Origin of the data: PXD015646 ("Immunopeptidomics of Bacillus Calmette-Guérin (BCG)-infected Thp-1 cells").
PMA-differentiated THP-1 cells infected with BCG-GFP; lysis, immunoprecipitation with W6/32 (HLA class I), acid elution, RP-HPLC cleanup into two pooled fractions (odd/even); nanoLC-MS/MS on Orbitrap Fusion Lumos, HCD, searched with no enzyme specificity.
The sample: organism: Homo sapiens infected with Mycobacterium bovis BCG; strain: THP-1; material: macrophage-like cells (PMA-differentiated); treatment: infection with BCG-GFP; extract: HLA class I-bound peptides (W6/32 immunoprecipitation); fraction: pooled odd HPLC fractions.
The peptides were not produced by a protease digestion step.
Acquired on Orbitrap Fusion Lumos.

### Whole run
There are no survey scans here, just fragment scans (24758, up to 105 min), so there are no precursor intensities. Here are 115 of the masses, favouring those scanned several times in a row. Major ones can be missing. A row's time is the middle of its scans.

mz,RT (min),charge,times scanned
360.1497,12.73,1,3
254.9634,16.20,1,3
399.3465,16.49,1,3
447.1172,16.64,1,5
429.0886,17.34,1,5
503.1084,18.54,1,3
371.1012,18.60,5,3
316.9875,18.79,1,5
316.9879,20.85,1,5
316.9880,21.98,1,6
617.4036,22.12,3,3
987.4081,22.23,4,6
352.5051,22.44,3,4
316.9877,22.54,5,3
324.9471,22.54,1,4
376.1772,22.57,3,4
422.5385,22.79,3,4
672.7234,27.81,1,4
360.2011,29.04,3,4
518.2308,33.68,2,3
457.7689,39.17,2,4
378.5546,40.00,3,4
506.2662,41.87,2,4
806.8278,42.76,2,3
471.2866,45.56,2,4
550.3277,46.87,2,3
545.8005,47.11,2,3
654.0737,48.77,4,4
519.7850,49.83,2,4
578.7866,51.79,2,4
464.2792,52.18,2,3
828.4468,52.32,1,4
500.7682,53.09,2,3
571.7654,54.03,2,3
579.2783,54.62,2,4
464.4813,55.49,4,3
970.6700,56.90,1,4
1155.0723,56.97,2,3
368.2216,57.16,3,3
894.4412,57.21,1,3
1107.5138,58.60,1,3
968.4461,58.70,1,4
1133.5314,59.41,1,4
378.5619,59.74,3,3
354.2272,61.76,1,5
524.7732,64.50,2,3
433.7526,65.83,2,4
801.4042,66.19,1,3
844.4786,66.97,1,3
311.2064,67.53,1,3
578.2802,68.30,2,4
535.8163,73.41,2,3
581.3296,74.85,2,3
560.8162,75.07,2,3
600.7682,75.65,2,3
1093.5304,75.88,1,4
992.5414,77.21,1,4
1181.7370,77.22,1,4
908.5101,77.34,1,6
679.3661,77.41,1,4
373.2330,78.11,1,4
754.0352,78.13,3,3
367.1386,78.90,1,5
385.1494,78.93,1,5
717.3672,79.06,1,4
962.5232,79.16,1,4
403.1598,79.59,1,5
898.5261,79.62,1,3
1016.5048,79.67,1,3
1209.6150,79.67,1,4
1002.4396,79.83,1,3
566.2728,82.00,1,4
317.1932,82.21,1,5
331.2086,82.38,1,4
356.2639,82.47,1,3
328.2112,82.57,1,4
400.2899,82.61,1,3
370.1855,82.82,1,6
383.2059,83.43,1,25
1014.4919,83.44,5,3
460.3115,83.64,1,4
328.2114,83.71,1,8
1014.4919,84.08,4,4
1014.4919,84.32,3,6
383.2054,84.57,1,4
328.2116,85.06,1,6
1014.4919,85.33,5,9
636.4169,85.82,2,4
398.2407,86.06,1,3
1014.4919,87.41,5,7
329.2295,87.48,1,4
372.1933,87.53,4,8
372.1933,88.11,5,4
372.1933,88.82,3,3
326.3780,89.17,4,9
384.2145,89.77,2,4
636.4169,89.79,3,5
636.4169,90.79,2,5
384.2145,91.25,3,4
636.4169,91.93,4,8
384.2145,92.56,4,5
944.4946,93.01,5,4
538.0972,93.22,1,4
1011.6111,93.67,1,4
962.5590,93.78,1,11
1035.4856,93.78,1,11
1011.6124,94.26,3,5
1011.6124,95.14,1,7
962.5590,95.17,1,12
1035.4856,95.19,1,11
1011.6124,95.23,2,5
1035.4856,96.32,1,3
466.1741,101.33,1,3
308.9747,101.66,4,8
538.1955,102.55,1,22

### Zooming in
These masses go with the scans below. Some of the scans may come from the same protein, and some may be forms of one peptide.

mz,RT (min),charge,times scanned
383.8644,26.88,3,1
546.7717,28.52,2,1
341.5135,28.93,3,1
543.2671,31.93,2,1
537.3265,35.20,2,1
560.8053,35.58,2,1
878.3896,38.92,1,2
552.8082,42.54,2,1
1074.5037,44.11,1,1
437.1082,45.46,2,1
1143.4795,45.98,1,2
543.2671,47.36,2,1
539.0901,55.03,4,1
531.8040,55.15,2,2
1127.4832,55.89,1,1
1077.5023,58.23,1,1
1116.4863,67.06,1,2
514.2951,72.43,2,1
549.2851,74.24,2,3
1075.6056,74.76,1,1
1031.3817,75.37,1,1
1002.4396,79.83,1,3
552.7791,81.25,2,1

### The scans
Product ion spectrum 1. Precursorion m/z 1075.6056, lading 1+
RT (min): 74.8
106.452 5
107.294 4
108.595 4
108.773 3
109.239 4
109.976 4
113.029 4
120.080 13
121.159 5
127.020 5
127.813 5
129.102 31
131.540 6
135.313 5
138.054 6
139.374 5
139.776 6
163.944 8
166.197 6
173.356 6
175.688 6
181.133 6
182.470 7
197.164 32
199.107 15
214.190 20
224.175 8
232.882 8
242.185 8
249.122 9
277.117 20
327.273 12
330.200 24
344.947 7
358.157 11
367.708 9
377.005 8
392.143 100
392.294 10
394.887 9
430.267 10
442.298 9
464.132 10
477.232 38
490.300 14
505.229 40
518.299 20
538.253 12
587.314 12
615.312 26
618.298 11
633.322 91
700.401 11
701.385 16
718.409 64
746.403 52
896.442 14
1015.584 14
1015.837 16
Fragment assignments:
120.080 immonium F
214.190 a2
242.185 b2
330.200 y3
358.157 int. EDI
392.143 int. FED
490.300 a4
505.229 int. IFED
518.299 b4
615.312 b5-18
633.322 b5
718.409 a6
746.403 b6
Possible peptides:
#1 KIFEDIPTL, probability 98%

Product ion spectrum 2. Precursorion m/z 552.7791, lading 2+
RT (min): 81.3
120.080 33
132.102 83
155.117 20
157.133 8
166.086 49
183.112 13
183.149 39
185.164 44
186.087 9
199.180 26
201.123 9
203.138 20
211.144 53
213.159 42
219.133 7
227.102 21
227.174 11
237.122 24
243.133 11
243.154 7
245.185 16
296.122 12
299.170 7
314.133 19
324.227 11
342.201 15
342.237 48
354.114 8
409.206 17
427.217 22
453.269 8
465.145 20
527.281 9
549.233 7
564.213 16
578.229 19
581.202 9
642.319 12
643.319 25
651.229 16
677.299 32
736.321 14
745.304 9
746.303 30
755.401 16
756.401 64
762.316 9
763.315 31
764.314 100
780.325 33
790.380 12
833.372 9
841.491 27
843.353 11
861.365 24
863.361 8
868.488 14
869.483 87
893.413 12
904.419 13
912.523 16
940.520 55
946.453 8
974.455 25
Fragment assignments: no ion series assigned
Possible peptides: no peptide assigned

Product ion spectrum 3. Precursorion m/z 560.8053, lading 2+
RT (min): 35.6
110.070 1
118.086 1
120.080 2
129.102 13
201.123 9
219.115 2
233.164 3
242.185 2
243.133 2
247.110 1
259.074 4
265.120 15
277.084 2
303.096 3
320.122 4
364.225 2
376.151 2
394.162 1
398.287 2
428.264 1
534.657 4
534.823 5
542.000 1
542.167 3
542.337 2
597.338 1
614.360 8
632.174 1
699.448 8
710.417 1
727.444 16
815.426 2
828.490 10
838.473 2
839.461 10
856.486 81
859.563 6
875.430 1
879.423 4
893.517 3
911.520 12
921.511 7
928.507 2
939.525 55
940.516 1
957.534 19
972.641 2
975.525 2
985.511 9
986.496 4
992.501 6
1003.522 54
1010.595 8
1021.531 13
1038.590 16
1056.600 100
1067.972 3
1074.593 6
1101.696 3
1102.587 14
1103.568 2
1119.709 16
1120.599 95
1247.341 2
Fragment assignments:
118.086 y1
201.123 y2-64
242.185 b2
247.110 y2-18
265.120 y2
364.225 b6^2
376.151 y3-18
394.162 y3
398.287 b3
597.338 b5-17
614.360 b5
699.448 a6
710.417 b6-17
727.444 b6
815.426 y7-64
828.490 a7
838.473 b7-18
839.461 b7-17
856.486 b7
879.423 y7
928.507 y8-64
939.525 b8-64
975.525 a8
985.511 b8-18
986.496 b8-17
992.501 y8
1003.522 b8
1120.599 p
Possible peptides:
#1 KLRSELEM(ox)V, probability 99%

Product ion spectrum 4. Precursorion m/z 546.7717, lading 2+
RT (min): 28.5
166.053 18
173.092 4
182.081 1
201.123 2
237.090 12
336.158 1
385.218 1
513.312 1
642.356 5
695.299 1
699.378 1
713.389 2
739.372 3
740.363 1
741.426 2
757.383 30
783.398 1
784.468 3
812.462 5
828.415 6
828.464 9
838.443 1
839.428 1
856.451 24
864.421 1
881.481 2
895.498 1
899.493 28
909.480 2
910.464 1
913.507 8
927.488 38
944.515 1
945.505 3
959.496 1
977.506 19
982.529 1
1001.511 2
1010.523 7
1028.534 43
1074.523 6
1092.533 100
Fragment assignments:
166.053 y1
173.092 y2-64
201.123 a2
237.090 y2
336.158 y3
385.218 b3
513.312 b4
642.356 b5
739.372 b6-18
757.383 b6
838.443 b7-18
839.428 b7-17
856.451 b7
864.421 y7
899.493 a8
909.480 b8-18
910.464 b8-17
913.507 y8-64
927.488 b8
959.496 y8-18
977.506 y8
1092.533 p
Possible peptides:
#1 DLRKEDVAM(ox), probability 99%

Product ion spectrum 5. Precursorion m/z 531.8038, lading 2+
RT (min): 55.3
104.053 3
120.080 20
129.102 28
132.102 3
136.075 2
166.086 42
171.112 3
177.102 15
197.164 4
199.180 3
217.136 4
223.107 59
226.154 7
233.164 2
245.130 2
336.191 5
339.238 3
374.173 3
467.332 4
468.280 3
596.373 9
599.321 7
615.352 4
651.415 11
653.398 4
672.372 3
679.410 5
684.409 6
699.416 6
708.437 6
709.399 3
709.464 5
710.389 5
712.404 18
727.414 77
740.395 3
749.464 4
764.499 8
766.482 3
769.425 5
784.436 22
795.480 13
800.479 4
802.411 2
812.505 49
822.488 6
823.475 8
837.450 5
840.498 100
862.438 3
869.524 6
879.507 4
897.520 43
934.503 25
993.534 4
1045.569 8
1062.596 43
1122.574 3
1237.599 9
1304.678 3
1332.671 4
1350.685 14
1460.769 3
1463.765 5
Fragment assignments:
104.053 immonium M
120.080 immonium F
166.086 y1
171.112 int. IG
217.136 int. MI-28
223.107 y2
226.154 b2
245.130 int. MI
336.191 y3
339.238 int. PKL
374.173 int. LEM
467.332 b4
468.280 int. PKLE
596.373 b5
599.321 int. PKLEM
699.416 a6
709.399 b6-18
710.389 b6-17
712.404 int. PKLEMI
727.414 b6
812.505 a7
822.488 b7-18
823.475 b7-17
837.450 y7
840.498 b7
869.524 a8
879.507 b8-18
897.520 b8
934.503 y8
1062.596 p
Possible peptides:
#1 KPKLEMIGF, probability 99%

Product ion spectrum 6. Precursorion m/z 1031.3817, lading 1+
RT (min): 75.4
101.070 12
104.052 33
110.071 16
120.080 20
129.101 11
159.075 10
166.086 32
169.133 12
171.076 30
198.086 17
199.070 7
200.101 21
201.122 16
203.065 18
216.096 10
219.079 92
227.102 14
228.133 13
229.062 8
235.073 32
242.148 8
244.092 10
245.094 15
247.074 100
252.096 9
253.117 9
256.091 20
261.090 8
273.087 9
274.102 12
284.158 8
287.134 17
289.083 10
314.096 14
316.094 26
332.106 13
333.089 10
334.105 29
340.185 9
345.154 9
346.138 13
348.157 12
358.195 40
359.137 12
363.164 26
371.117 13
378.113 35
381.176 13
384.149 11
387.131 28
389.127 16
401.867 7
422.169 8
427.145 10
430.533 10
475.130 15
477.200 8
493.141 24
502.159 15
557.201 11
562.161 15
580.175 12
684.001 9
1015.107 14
Fragment assignments:
101.070 immonium Q
104.052 immonium M
120.080 immonium F
166.086 y1
219.079 a2
247.074 b2
253.117 y2
256.091 int. DSA-18
274.102 int. DSA
287.134 int. SAQ
316.094 int. MDS-18
334.105 int. MDS
363.164 y3-18
378.113 b3
381.176 y3
475.130 b4-18
493.141 b4
562.161 b5-18
580.175 b5
Possible peptides:
#1 DMMDSAQSF, probability 99%

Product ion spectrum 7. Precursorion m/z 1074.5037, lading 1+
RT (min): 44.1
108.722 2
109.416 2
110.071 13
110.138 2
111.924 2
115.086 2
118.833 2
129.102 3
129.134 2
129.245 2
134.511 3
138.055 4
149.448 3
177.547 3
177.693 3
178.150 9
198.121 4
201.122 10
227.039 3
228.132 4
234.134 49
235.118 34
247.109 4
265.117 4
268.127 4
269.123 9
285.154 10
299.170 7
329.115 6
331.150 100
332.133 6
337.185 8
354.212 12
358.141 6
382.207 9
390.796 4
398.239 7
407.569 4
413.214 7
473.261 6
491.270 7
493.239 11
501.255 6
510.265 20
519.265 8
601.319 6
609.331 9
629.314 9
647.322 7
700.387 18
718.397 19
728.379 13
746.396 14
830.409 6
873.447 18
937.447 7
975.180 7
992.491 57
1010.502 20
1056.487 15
Fragment assignments:
110.071 immonium H
235.118 b2
265.117 y2-64
269.123 int. PNG
285.154 int. NGL
299.170 int. GLQ
329.115 y2
382.207 int. PNGL
398.239 int. GLQV
413.214 int. NGLQ
491.270 a5
501.255 b5-18
510.265 int. PNGLQ
519.265 b5
609.331 int. PNGLQV
629.314 b6-18
647.322 b6
718.397 a7
728.379 b7-18
746.396 b7
873.447 y8-64
937.447 y8
1010.502 p-64
1056.487 p-18
Possible peptides:
#1 HPNGLQVM(ox)Y, probability 99%

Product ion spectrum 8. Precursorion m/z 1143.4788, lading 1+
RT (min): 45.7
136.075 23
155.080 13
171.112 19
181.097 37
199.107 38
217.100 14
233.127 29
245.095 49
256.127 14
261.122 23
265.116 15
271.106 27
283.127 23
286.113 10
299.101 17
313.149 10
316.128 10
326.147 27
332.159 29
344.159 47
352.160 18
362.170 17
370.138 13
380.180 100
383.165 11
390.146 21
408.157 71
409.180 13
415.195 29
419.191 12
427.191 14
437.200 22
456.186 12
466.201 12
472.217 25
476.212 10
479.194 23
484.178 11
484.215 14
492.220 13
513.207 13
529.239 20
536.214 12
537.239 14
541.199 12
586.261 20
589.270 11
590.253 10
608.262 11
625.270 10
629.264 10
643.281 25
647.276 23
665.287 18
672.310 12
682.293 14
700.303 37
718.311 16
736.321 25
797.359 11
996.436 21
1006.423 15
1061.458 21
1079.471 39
Fragment assignments:
136.075 immonium Y
181.097 b2-64
217.100 a2
245.095 b2
256.127 int. GPT
265.116 y2-18
283.127 y2
313.149 int. GGPT
332.159 int. PYA
344.159 b3-64
362.170 y3-18
380.180 y3
408.157 b3
415.195 b4-64
419.191 y4-18
437.200 y4
472.217 b5-64
479.194 b4
529.239 b6-64
536.214 b5
586.261 b7-64
590.253 y7-18
608.262 y7
643.281 b8-64
647.276 y8-18
665.287 y8
700.303 b9-64
718.311 y9-18
736.321 y9
996.436 y11
1079.471 p-64
Possible peptides:
#1 M(ox)PYAGGGGGPTY, probability 99%

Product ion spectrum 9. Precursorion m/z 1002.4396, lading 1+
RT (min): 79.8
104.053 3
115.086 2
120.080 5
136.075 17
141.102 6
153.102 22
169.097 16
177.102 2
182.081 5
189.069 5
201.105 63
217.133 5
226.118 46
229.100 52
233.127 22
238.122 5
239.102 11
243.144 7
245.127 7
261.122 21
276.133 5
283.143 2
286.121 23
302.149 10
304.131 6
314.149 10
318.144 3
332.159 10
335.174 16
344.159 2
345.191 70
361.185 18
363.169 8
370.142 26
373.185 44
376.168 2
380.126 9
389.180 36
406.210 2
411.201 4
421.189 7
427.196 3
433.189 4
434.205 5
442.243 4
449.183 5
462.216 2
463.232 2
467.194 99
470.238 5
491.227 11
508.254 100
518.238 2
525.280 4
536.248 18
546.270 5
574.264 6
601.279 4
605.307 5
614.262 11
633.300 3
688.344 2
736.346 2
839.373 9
Fragment assignments:
104.053 immonium M
120.080 immonium F
136.075 immonium Y
182.081 y1
226.118 int. PAG
233.127 a2
239.102 y2
261.122 b2
276.133 int. AGF
286.121 int. PMG
302.149 int. GFP
332.159 b3
361.185 a4
370.142 y3
373.185 int. PAGF
376.168 int. FPM
389.180 b4
433.189 int. GFPM
449.183 y4-18
467.194 y4
470.238 int. PAGFP
508.254 a5
518.238 b5-18
536.248 b5
601.279 int. PAGFPM
605.307 a6
614.262 y5
633.300 b6
839.373 y8
Possible peptides:
#1 YPAGFPMGY, probability 99%

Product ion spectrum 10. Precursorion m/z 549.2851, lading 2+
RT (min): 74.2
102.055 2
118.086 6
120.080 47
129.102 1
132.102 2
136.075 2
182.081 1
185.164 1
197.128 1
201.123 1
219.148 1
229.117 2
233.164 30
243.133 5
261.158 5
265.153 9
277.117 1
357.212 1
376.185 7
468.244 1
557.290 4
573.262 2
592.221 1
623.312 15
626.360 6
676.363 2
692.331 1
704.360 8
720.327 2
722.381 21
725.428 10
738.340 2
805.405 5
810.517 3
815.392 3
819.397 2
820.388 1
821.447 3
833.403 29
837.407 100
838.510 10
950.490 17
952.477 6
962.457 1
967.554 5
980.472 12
Fragment assignments:
118.086 y1
120.080 immonium F
201.123 int. LD-28
229.117 int. LD
233.164 a2
261.158 b2
265.153 y2
376.185 b3
623.312 y5
722.381 y6
819.397 y7-18
837.407 y7
950.490 y8
980.472 b8
Possible peptides:
#1 FLDVSRDFV, probability 99%
Probably mixed in: KLDEAFEFV, 2+, precursor 549.28. Ions: b3 357.212, b5 557.290, b6 704.360, b7 833.403

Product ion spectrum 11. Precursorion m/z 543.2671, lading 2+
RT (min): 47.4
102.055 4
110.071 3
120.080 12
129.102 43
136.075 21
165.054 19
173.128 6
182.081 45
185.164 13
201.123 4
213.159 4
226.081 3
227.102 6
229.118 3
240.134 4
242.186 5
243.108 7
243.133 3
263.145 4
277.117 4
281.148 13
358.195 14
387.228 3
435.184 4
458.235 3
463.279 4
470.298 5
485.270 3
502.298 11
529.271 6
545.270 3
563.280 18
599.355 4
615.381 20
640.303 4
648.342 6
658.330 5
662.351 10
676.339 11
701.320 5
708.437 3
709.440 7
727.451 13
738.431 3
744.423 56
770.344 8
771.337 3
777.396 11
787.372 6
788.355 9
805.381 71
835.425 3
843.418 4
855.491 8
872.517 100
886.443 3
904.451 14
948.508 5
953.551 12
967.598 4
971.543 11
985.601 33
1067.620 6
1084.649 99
Fragment assignments:
102.055 immonium E
120.080 immonium F
136.075 immonium Y
182.081 y1
226.081 b2-17
243.108 b2
281.148 y2
435.184 int. SAFE
458.235 b4
529.271 b5
648.342 a6
658.330 b6-18
676.339 b6
787.372 b7-18
788.355 b7-17
805.381 b7
843.418 y7
886.443 b8-18
904.451 b8
Possible peptides:
#1 NQKSAFEVY, probability 99%
Probably mixed in: VLKEIVERV, 2+, precursor 542.84. Ions: b2 213.159, b4 470.298, y4 502.298, y5 615.381, y6 744.423, y7 872.517, y8 985.601

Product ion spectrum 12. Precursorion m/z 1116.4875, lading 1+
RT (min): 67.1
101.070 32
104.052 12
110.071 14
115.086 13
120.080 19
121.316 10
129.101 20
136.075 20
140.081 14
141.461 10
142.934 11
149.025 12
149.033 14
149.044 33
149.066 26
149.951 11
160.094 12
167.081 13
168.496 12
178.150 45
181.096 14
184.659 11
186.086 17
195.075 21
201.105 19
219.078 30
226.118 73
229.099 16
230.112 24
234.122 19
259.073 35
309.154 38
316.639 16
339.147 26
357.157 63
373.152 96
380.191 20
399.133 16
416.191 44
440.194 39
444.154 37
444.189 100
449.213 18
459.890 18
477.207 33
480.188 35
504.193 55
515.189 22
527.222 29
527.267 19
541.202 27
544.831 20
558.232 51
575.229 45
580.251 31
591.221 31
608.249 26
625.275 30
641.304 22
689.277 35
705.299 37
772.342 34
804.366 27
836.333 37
Fragment assignments:
101.070 immonium Q
104.052 immonium M
120.080 immonium F
136.075 immonium Y
201.105 a2
229.099 b2
357.157 b3
440.194 b4-64
504.193 b4
575.229 b5
625.275 b6-64
689.277 b6
772.342 b7-64
836.333 b7
Possible peptides:
#1 MPQM(ox)ANFVY, probability 99%

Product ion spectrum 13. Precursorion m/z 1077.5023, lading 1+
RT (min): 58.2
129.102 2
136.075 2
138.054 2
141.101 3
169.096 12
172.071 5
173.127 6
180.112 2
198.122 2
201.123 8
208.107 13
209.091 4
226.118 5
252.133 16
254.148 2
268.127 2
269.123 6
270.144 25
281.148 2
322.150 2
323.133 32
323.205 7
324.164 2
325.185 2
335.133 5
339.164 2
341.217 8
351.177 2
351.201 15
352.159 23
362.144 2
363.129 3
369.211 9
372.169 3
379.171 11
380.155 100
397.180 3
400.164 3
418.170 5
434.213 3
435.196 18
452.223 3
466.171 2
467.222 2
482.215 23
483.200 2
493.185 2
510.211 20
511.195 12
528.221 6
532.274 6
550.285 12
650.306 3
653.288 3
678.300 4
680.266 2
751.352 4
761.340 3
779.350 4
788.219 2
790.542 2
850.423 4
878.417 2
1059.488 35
Fragment assignments:
136.075 immonium Y
198.122 a2
226.118 b2
252.133 int. PAT-18
269.123 int. PNG
270.144 int. PAT
281.148 y2
369.211 int. PATV
397.180 b4
400.164 int. PNGM
510.211 b5-18
511.195 b5-17
528.221 b5
532.274 y5-18
550.285 y5
678.300 b7-18
779.350 b8-18
878.417 b9-18
1059.488 p-18
Possible peptides:
#1 QPNGMPATVY, probability 90%

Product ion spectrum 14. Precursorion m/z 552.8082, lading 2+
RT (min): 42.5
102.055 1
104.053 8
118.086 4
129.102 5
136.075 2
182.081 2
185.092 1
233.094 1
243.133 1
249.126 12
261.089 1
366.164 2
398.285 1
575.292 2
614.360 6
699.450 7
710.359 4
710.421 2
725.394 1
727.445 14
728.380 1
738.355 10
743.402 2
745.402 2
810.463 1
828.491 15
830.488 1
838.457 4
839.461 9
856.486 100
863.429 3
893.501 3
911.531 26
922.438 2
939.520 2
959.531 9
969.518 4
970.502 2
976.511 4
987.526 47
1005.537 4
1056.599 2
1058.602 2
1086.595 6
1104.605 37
Relative to scan 3, the neutral mass is about 15.99 Da lighter. The peaks in common include scan 3's b3, b5, b6, b7 and y1. Moved by the same mass: scan 3's b8 to 987.526, y2 to 249.126, y7 to 863.429, y8 to 976.511.
Fragment assignments:
102.055 immonium E
104.053 immonium M
118.086 y1
233.094 int. EM-28
243.133 int. EL
249.126 y2
261.089 int. EM
398.285 b3
614.360 b5
699.450 a6
710.421 b6-17
727.445 b6
828.491 a7
839.461 b7-17
856.486 b7
863.429 y7
959.531 a8
969.518 b8-18
970.502 b8-17
976.511 y8
987.526 b8
1104.605 p
Possible peptides:
#1 KLRSELEMV, probability 99%
Probably mixed in: YPRSAYPSY, 2+, precursor 552.26. Ions: y1 182.081, y3 366.164, b5 575.292, b6 738.355, b8 922.438

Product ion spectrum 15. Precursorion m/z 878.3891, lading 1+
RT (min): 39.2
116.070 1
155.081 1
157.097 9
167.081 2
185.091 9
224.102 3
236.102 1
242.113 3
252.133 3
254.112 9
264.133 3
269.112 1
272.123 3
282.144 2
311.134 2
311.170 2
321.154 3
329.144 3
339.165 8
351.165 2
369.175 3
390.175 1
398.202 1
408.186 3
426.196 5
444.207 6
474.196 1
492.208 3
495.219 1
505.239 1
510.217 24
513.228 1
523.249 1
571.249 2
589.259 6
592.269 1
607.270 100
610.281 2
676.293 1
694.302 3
Fragment assignments:
155.081 int. PG
157.097 a2
185.091 b2
224.102 int. PGS-18
242.113 int. PGS
252.133 int. PPG
264.133 int. PSP-18
269.112 y2
272.123 b3
282.144 int. PSP
329.144 int. PGSS
339.165 int. SPPG
351.165 b4-18
369.175 b4
426.196 int. PPGSS
492.208 y5-18
505.239 b6-18
510.217 y5
523.249 b6
589.259 y6-18
592.269 b7-18
607.270 y6
610.281 b7
676.293 y7-18
694.302 y7
Possible peptides:
#1 SPSPPGSSY, probability 99%

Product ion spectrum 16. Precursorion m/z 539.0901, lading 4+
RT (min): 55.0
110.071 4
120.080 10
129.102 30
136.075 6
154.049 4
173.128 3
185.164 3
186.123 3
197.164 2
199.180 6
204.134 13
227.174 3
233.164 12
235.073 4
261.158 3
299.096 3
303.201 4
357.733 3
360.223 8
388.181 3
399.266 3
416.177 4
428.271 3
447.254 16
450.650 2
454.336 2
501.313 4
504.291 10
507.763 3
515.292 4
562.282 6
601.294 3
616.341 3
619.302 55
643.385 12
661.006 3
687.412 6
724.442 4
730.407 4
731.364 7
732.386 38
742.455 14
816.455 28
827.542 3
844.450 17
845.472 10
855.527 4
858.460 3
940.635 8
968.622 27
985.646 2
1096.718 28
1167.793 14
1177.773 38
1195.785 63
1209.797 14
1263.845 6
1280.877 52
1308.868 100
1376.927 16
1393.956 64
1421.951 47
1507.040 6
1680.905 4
Fragment assignments: no ion series assigned
Possible peptides: no confident match

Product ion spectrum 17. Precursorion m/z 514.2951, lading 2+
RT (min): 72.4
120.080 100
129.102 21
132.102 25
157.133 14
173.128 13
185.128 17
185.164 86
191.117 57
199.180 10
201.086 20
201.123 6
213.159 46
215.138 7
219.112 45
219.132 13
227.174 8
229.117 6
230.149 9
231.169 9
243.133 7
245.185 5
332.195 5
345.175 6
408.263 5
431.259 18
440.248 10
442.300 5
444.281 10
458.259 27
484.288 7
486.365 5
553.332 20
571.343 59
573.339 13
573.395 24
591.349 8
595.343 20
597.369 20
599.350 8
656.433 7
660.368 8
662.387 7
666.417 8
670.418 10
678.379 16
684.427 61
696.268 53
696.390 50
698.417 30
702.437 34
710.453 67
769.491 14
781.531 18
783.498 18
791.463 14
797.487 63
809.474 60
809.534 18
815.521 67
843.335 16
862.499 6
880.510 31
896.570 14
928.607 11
Fragment assignments:
120.080 immonium F
132.102 y1
191.117 a2
201.123 y2-18
219.112 b2
219.132 y2
332.195 b3
444.281 int. LTKT
595.343 y5
662.387 b6
678.379 y6-18
696.390 y6
791.463 y7-18
809.474 y7
862.499 y8-18
880.510 y8
Possible peptides:
#1 FALTKTFSL, probability 99%
Probably mixed in: VLLESKILL, 2+, precursor 514.34. Ions: b2 213.159, y2 245.185, y4 486.365, y5 573.395, y6 702.437, b7 783.498, y7 815.521, y8 928.607

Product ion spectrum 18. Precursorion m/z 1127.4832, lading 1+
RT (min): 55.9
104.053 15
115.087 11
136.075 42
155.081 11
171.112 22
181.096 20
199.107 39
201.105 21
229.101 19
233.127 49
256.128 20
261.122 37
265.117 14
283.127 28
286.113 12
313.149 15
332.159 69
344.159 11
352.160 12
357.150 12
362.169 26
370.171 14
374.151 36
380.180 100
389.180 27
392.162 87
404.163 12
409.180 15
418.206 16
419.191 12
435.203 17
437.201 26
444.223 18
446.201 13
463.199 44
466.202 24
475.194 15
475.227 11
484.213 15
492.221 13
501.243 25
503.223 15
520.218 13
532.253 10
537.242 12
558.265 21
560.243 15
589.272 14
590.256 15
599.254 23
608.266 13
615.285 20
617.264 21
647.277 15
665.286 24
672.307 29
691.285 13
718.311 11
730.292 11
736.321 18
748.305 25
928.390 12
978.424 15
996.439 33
Compared with scan 8, the neutral mass is about 16.00 Da lighter. Recurring here: scan 8's y2, y3, y4, y7, y8, y9 and y11. Moved by the same mass: scan 8's b2 to 229.101, b3 to 392.162, b4 to 463.199, b5 to 520.218.
Fragment assignments:
104.053 immonium M
136.075 immonium Y
155.081 int. GP
171.112 int. PT-28
181.096 int. PT-18
199.107 int. PT
201.105 a2
229.101 b2
233.127 int. PY-28
256.128 int. GPT
261.122 int. PY
265.117 y2-18
283.127 y2
313.149 int. GGPT
332.159 int. PYA
362.169 y3-18
380.180 y3
389.180 int. PYAG
392.162 b3
419.191 y4-18
435.203 a4
437.201 y4
446.201 int. PYAGG
463.199 b4
492.221 a5
503.223 int. PYAGGG
520.218 b5
590.256 y7-18
608.266 y7
647.277 y8-18
665.286 y8
691.285 b8
718.311 y9-18
730.292 b9-18
736.321 y9
748.305 b9
928.390 b11-18
978.424 y11-18
996.439 y11
Possible peptides:
#1 MPYAGGGGGPTY, probability 99%

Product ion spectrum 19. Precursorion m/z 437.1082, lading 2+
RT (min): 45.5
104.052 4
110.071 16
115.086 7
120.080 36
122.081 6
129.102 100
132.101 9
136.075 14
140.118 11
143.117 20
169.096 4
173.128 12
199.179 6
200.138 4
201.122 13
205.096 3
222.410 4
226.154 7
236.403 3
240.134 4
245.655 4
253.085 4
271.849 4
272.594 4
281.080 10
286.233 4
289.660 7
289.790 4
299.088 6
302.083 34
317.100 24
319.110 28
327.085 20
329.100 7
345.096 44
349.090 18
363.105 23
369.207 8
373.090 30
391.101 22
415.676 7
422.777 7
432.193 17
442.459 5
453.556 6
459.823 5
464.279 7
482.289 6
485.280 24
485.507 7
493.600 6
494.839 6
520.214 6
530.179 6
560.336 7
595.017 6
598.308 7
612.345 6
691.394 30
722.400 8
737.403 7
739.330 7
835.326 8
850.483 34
Fragment assignments: no ion series assigned
Possible peptides: no peptide assigned

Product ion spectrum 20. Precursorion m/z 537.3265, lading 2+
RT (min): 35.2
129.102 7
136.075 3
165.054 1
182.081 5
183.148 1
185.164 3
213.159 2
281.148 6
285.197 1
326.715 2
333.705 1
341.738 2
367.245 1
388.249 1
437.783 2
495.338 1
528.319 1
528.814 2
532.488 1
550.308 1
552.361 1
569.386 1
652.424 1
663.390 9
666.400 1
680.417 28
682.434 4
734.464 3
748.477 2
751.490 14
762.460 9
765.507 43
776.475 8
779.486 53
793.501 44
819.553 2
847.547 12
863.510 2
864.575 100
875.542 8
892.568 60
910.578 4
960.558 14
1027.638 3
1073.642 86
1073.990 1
Fragment assignments:
136.075 immonium Y
182.081 y1
183.148 a2
281.148 y2
367.245 b3
388.249 b7-18^2
437.783 b8-18^2
495.338 b4
528.319 p-18^2
528.814 p-17^2
552.361 b5
652.424 a6
663.390 b6-17
680.417 b6
765.507 a7
776.475 b7-17
793.501 b7
863.510 y7
864.575 a8
875.542 b8-17
892.568 b8
960.558 y8
1073.642 p
Possible peptides:
#1 LPRKGQLVY, probability 99%

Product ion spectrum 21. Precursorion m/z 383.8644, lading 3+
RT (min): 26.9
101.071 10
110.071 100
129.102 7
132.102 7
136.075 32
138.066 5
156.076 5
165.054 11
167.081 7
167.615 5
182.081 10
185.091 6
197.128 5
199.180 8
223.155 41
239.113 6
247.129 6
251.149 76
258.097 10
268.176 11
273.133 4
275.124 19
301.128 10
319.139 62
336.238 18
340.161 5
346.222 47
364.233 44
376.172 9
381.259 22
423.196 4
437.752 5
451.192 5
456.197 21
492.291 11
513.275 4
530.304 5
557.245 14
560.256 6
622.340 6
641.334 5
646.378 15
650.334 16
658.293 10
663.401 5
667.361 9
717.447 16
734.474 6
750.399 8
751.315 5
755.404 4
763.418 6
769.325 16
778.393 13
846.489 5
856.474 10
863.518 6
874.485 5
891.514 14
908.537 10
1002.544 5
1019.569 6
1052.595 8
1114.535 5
Fragment assignments:
101.071 immonium Q
110.071 immonium H
136.075 immonium Y
182.081 y1
223.155 a2
239.113 int. TH
247.129 int. HH-28
251.149 b2
275.124 int. HH
301.128 y2-18
319.139 y2
336.238 a3
340.161 int. TTH
346.222 b3-18
364.233 b3
376.172 int. THH
456.197 y3
492.291 b4
557.245 y4
658.293 y5
769.325 y6-17
Possible peptides:
#1 HLIQTTHHY, probability 99%

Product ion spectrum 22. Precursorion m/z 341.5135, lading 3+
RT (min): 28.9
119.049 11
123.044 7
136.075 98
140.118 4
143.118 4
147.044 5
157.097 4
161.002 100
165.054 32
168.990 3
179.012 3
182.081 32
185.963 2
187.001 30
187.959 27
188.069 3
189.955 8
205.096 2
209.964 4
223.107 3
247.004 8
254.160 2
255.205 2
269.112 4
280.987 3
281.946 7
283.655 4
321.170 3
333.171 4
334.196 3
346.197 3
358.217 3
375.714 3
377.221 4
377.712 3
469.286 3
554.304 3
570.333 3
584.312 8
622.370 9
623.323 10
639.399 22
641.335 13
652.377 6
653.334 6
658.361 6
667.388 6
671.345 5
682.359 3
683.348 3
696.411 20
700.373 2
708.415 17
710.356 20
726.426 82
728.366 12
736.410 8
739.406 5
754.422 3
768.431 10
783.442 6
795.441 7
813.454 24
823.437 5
Fragment assignments:
136.075 immonium Y
157.097 a2
182.081 y1
269.112 y2
283.655 b5-18^2
321.170 b6^2
377.712 b7^2
469.286 b4
554.304 int. PRKDG
584.312 b5
623.323 b6-18
641.335 b6
667.388 int. PRKDGL
726.426 a7
736.410 b7-18
754.422 b7
823.437 b8-18
Possible peptides:
#1 SPRKDGLSY, probability 99%

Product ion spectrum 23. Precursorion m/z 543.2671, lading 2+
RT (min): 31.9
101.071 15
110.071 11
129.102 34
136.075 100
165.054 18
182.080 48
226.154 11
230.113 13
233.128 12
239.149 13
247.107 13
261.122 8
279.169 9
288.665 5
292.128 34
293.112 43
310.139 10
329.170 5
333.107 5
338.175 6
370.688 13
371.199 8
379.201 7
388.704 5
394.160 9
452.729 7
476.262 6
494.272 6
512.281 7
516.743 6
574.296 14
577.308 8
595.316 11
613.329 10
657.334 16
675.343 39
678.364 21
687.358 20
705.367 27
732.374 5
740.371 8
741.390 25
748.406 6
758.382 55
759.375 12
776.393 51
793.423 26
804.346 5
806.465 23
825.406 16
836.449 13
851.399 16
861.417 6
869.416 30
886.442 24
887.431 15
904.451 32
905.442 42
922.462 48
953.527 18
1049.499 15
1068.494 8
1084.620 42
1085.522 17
Fragment assignments:
101.071 immonium Q
136.075 immonium Y
182.080 y1
226.154 int. PK
230.113 int. TQ
233.128 a2
261.122 b2
292.128 y2-18
293.112 y2-17
310.139 y2
329.170 b6-18^2
338.175 b6^2
394.160 y3-17
452.729 b8^2
512.281 int. PKNAT
574.296 b5
613.329 int. PKNATT
657.334 b6-18
675.343 b6
758.382 b7-18
776.393 b7
825.406 y7
886.442 b8-18
887.431 b8-17
904.451 b8
922.462 y8
1085.522 p
Possible peptides:
#1 YPKNATTQY, probability 99%

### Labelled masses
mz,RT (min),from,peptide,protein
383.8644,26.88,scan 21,HLIQTTHHY,AQR
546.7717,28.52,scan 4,DLRKEDVAM(ox),MBD4
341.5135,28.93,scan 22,SPRKDGLSY,LBH
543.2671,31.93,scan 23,YPKNATTQY,DNAI3
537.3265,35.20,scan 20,LPRKGQLVY,FAM171B
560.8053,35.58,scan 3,KLRSELEM(ox)V,TOM1
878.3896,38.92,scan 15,SPSPPGSSY,NR4A3
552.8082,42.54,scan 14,KLRSELEMV,TOM1
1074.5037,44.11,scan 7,HPNGLQVM(ox)Y,COG2
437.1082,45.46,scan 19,no label,-
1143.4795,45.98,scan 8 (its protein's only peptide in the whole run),M(ox)PYAGGGGGPTY,SRRT (rests on one peptide)
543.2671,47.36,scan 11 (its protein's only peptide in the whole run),NQKSAFEVY,IBTK (rests on one peptide)
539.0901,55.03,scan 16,no label,-
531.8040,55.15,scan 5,KPKLEMIGF,COG2
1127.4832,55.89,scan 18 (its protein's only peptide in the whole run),MPYAGGGGGPTY,SRRT (rests on one peptide)
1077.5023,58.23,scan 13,QPNGMPATVY,FAM168B
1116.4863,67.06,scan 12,MPQM(ox)ANFVY,AQR
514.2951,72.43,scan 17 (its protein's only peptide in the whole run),FALTKTFSL,DPYD (rests on one peptide)
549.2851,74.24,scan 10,FLDVSRDFV,FBXW5
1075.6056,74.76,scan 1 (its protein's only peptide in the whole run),KIFEDIPTL,IFI16 (rests on one peptide)
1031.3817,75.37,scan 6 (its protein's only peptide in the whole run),DMMDSAQSF,TMEM59 (rests on one peptide)
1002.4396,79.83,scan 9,YPAGFPMGY,FAM168B
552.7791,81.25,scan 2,no label,-

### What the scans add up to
- Scans 5 and 7: 2 peptides of Conserved oligomeric Golgi complex subunit 2 (COG2, Q14746, Homo sapiens). These scans cover residues 268-276 and 535-543 of its 738 residues.
- Scans 9 and 13: 2 peptides of Myelin-associated neurite-outgrowth inhibitor (FAM168B, A1KXE4, Homo sapiens). These scans cover residues 22-30 and 123-132 of its 195 residues.
- Scans 12 and 21: 2 peptides of RNA helicase aquarius (AQR, O60306, Homo sapiens). These scans cover residues 1358-1366 and 1371-1379 of its 1485 residues.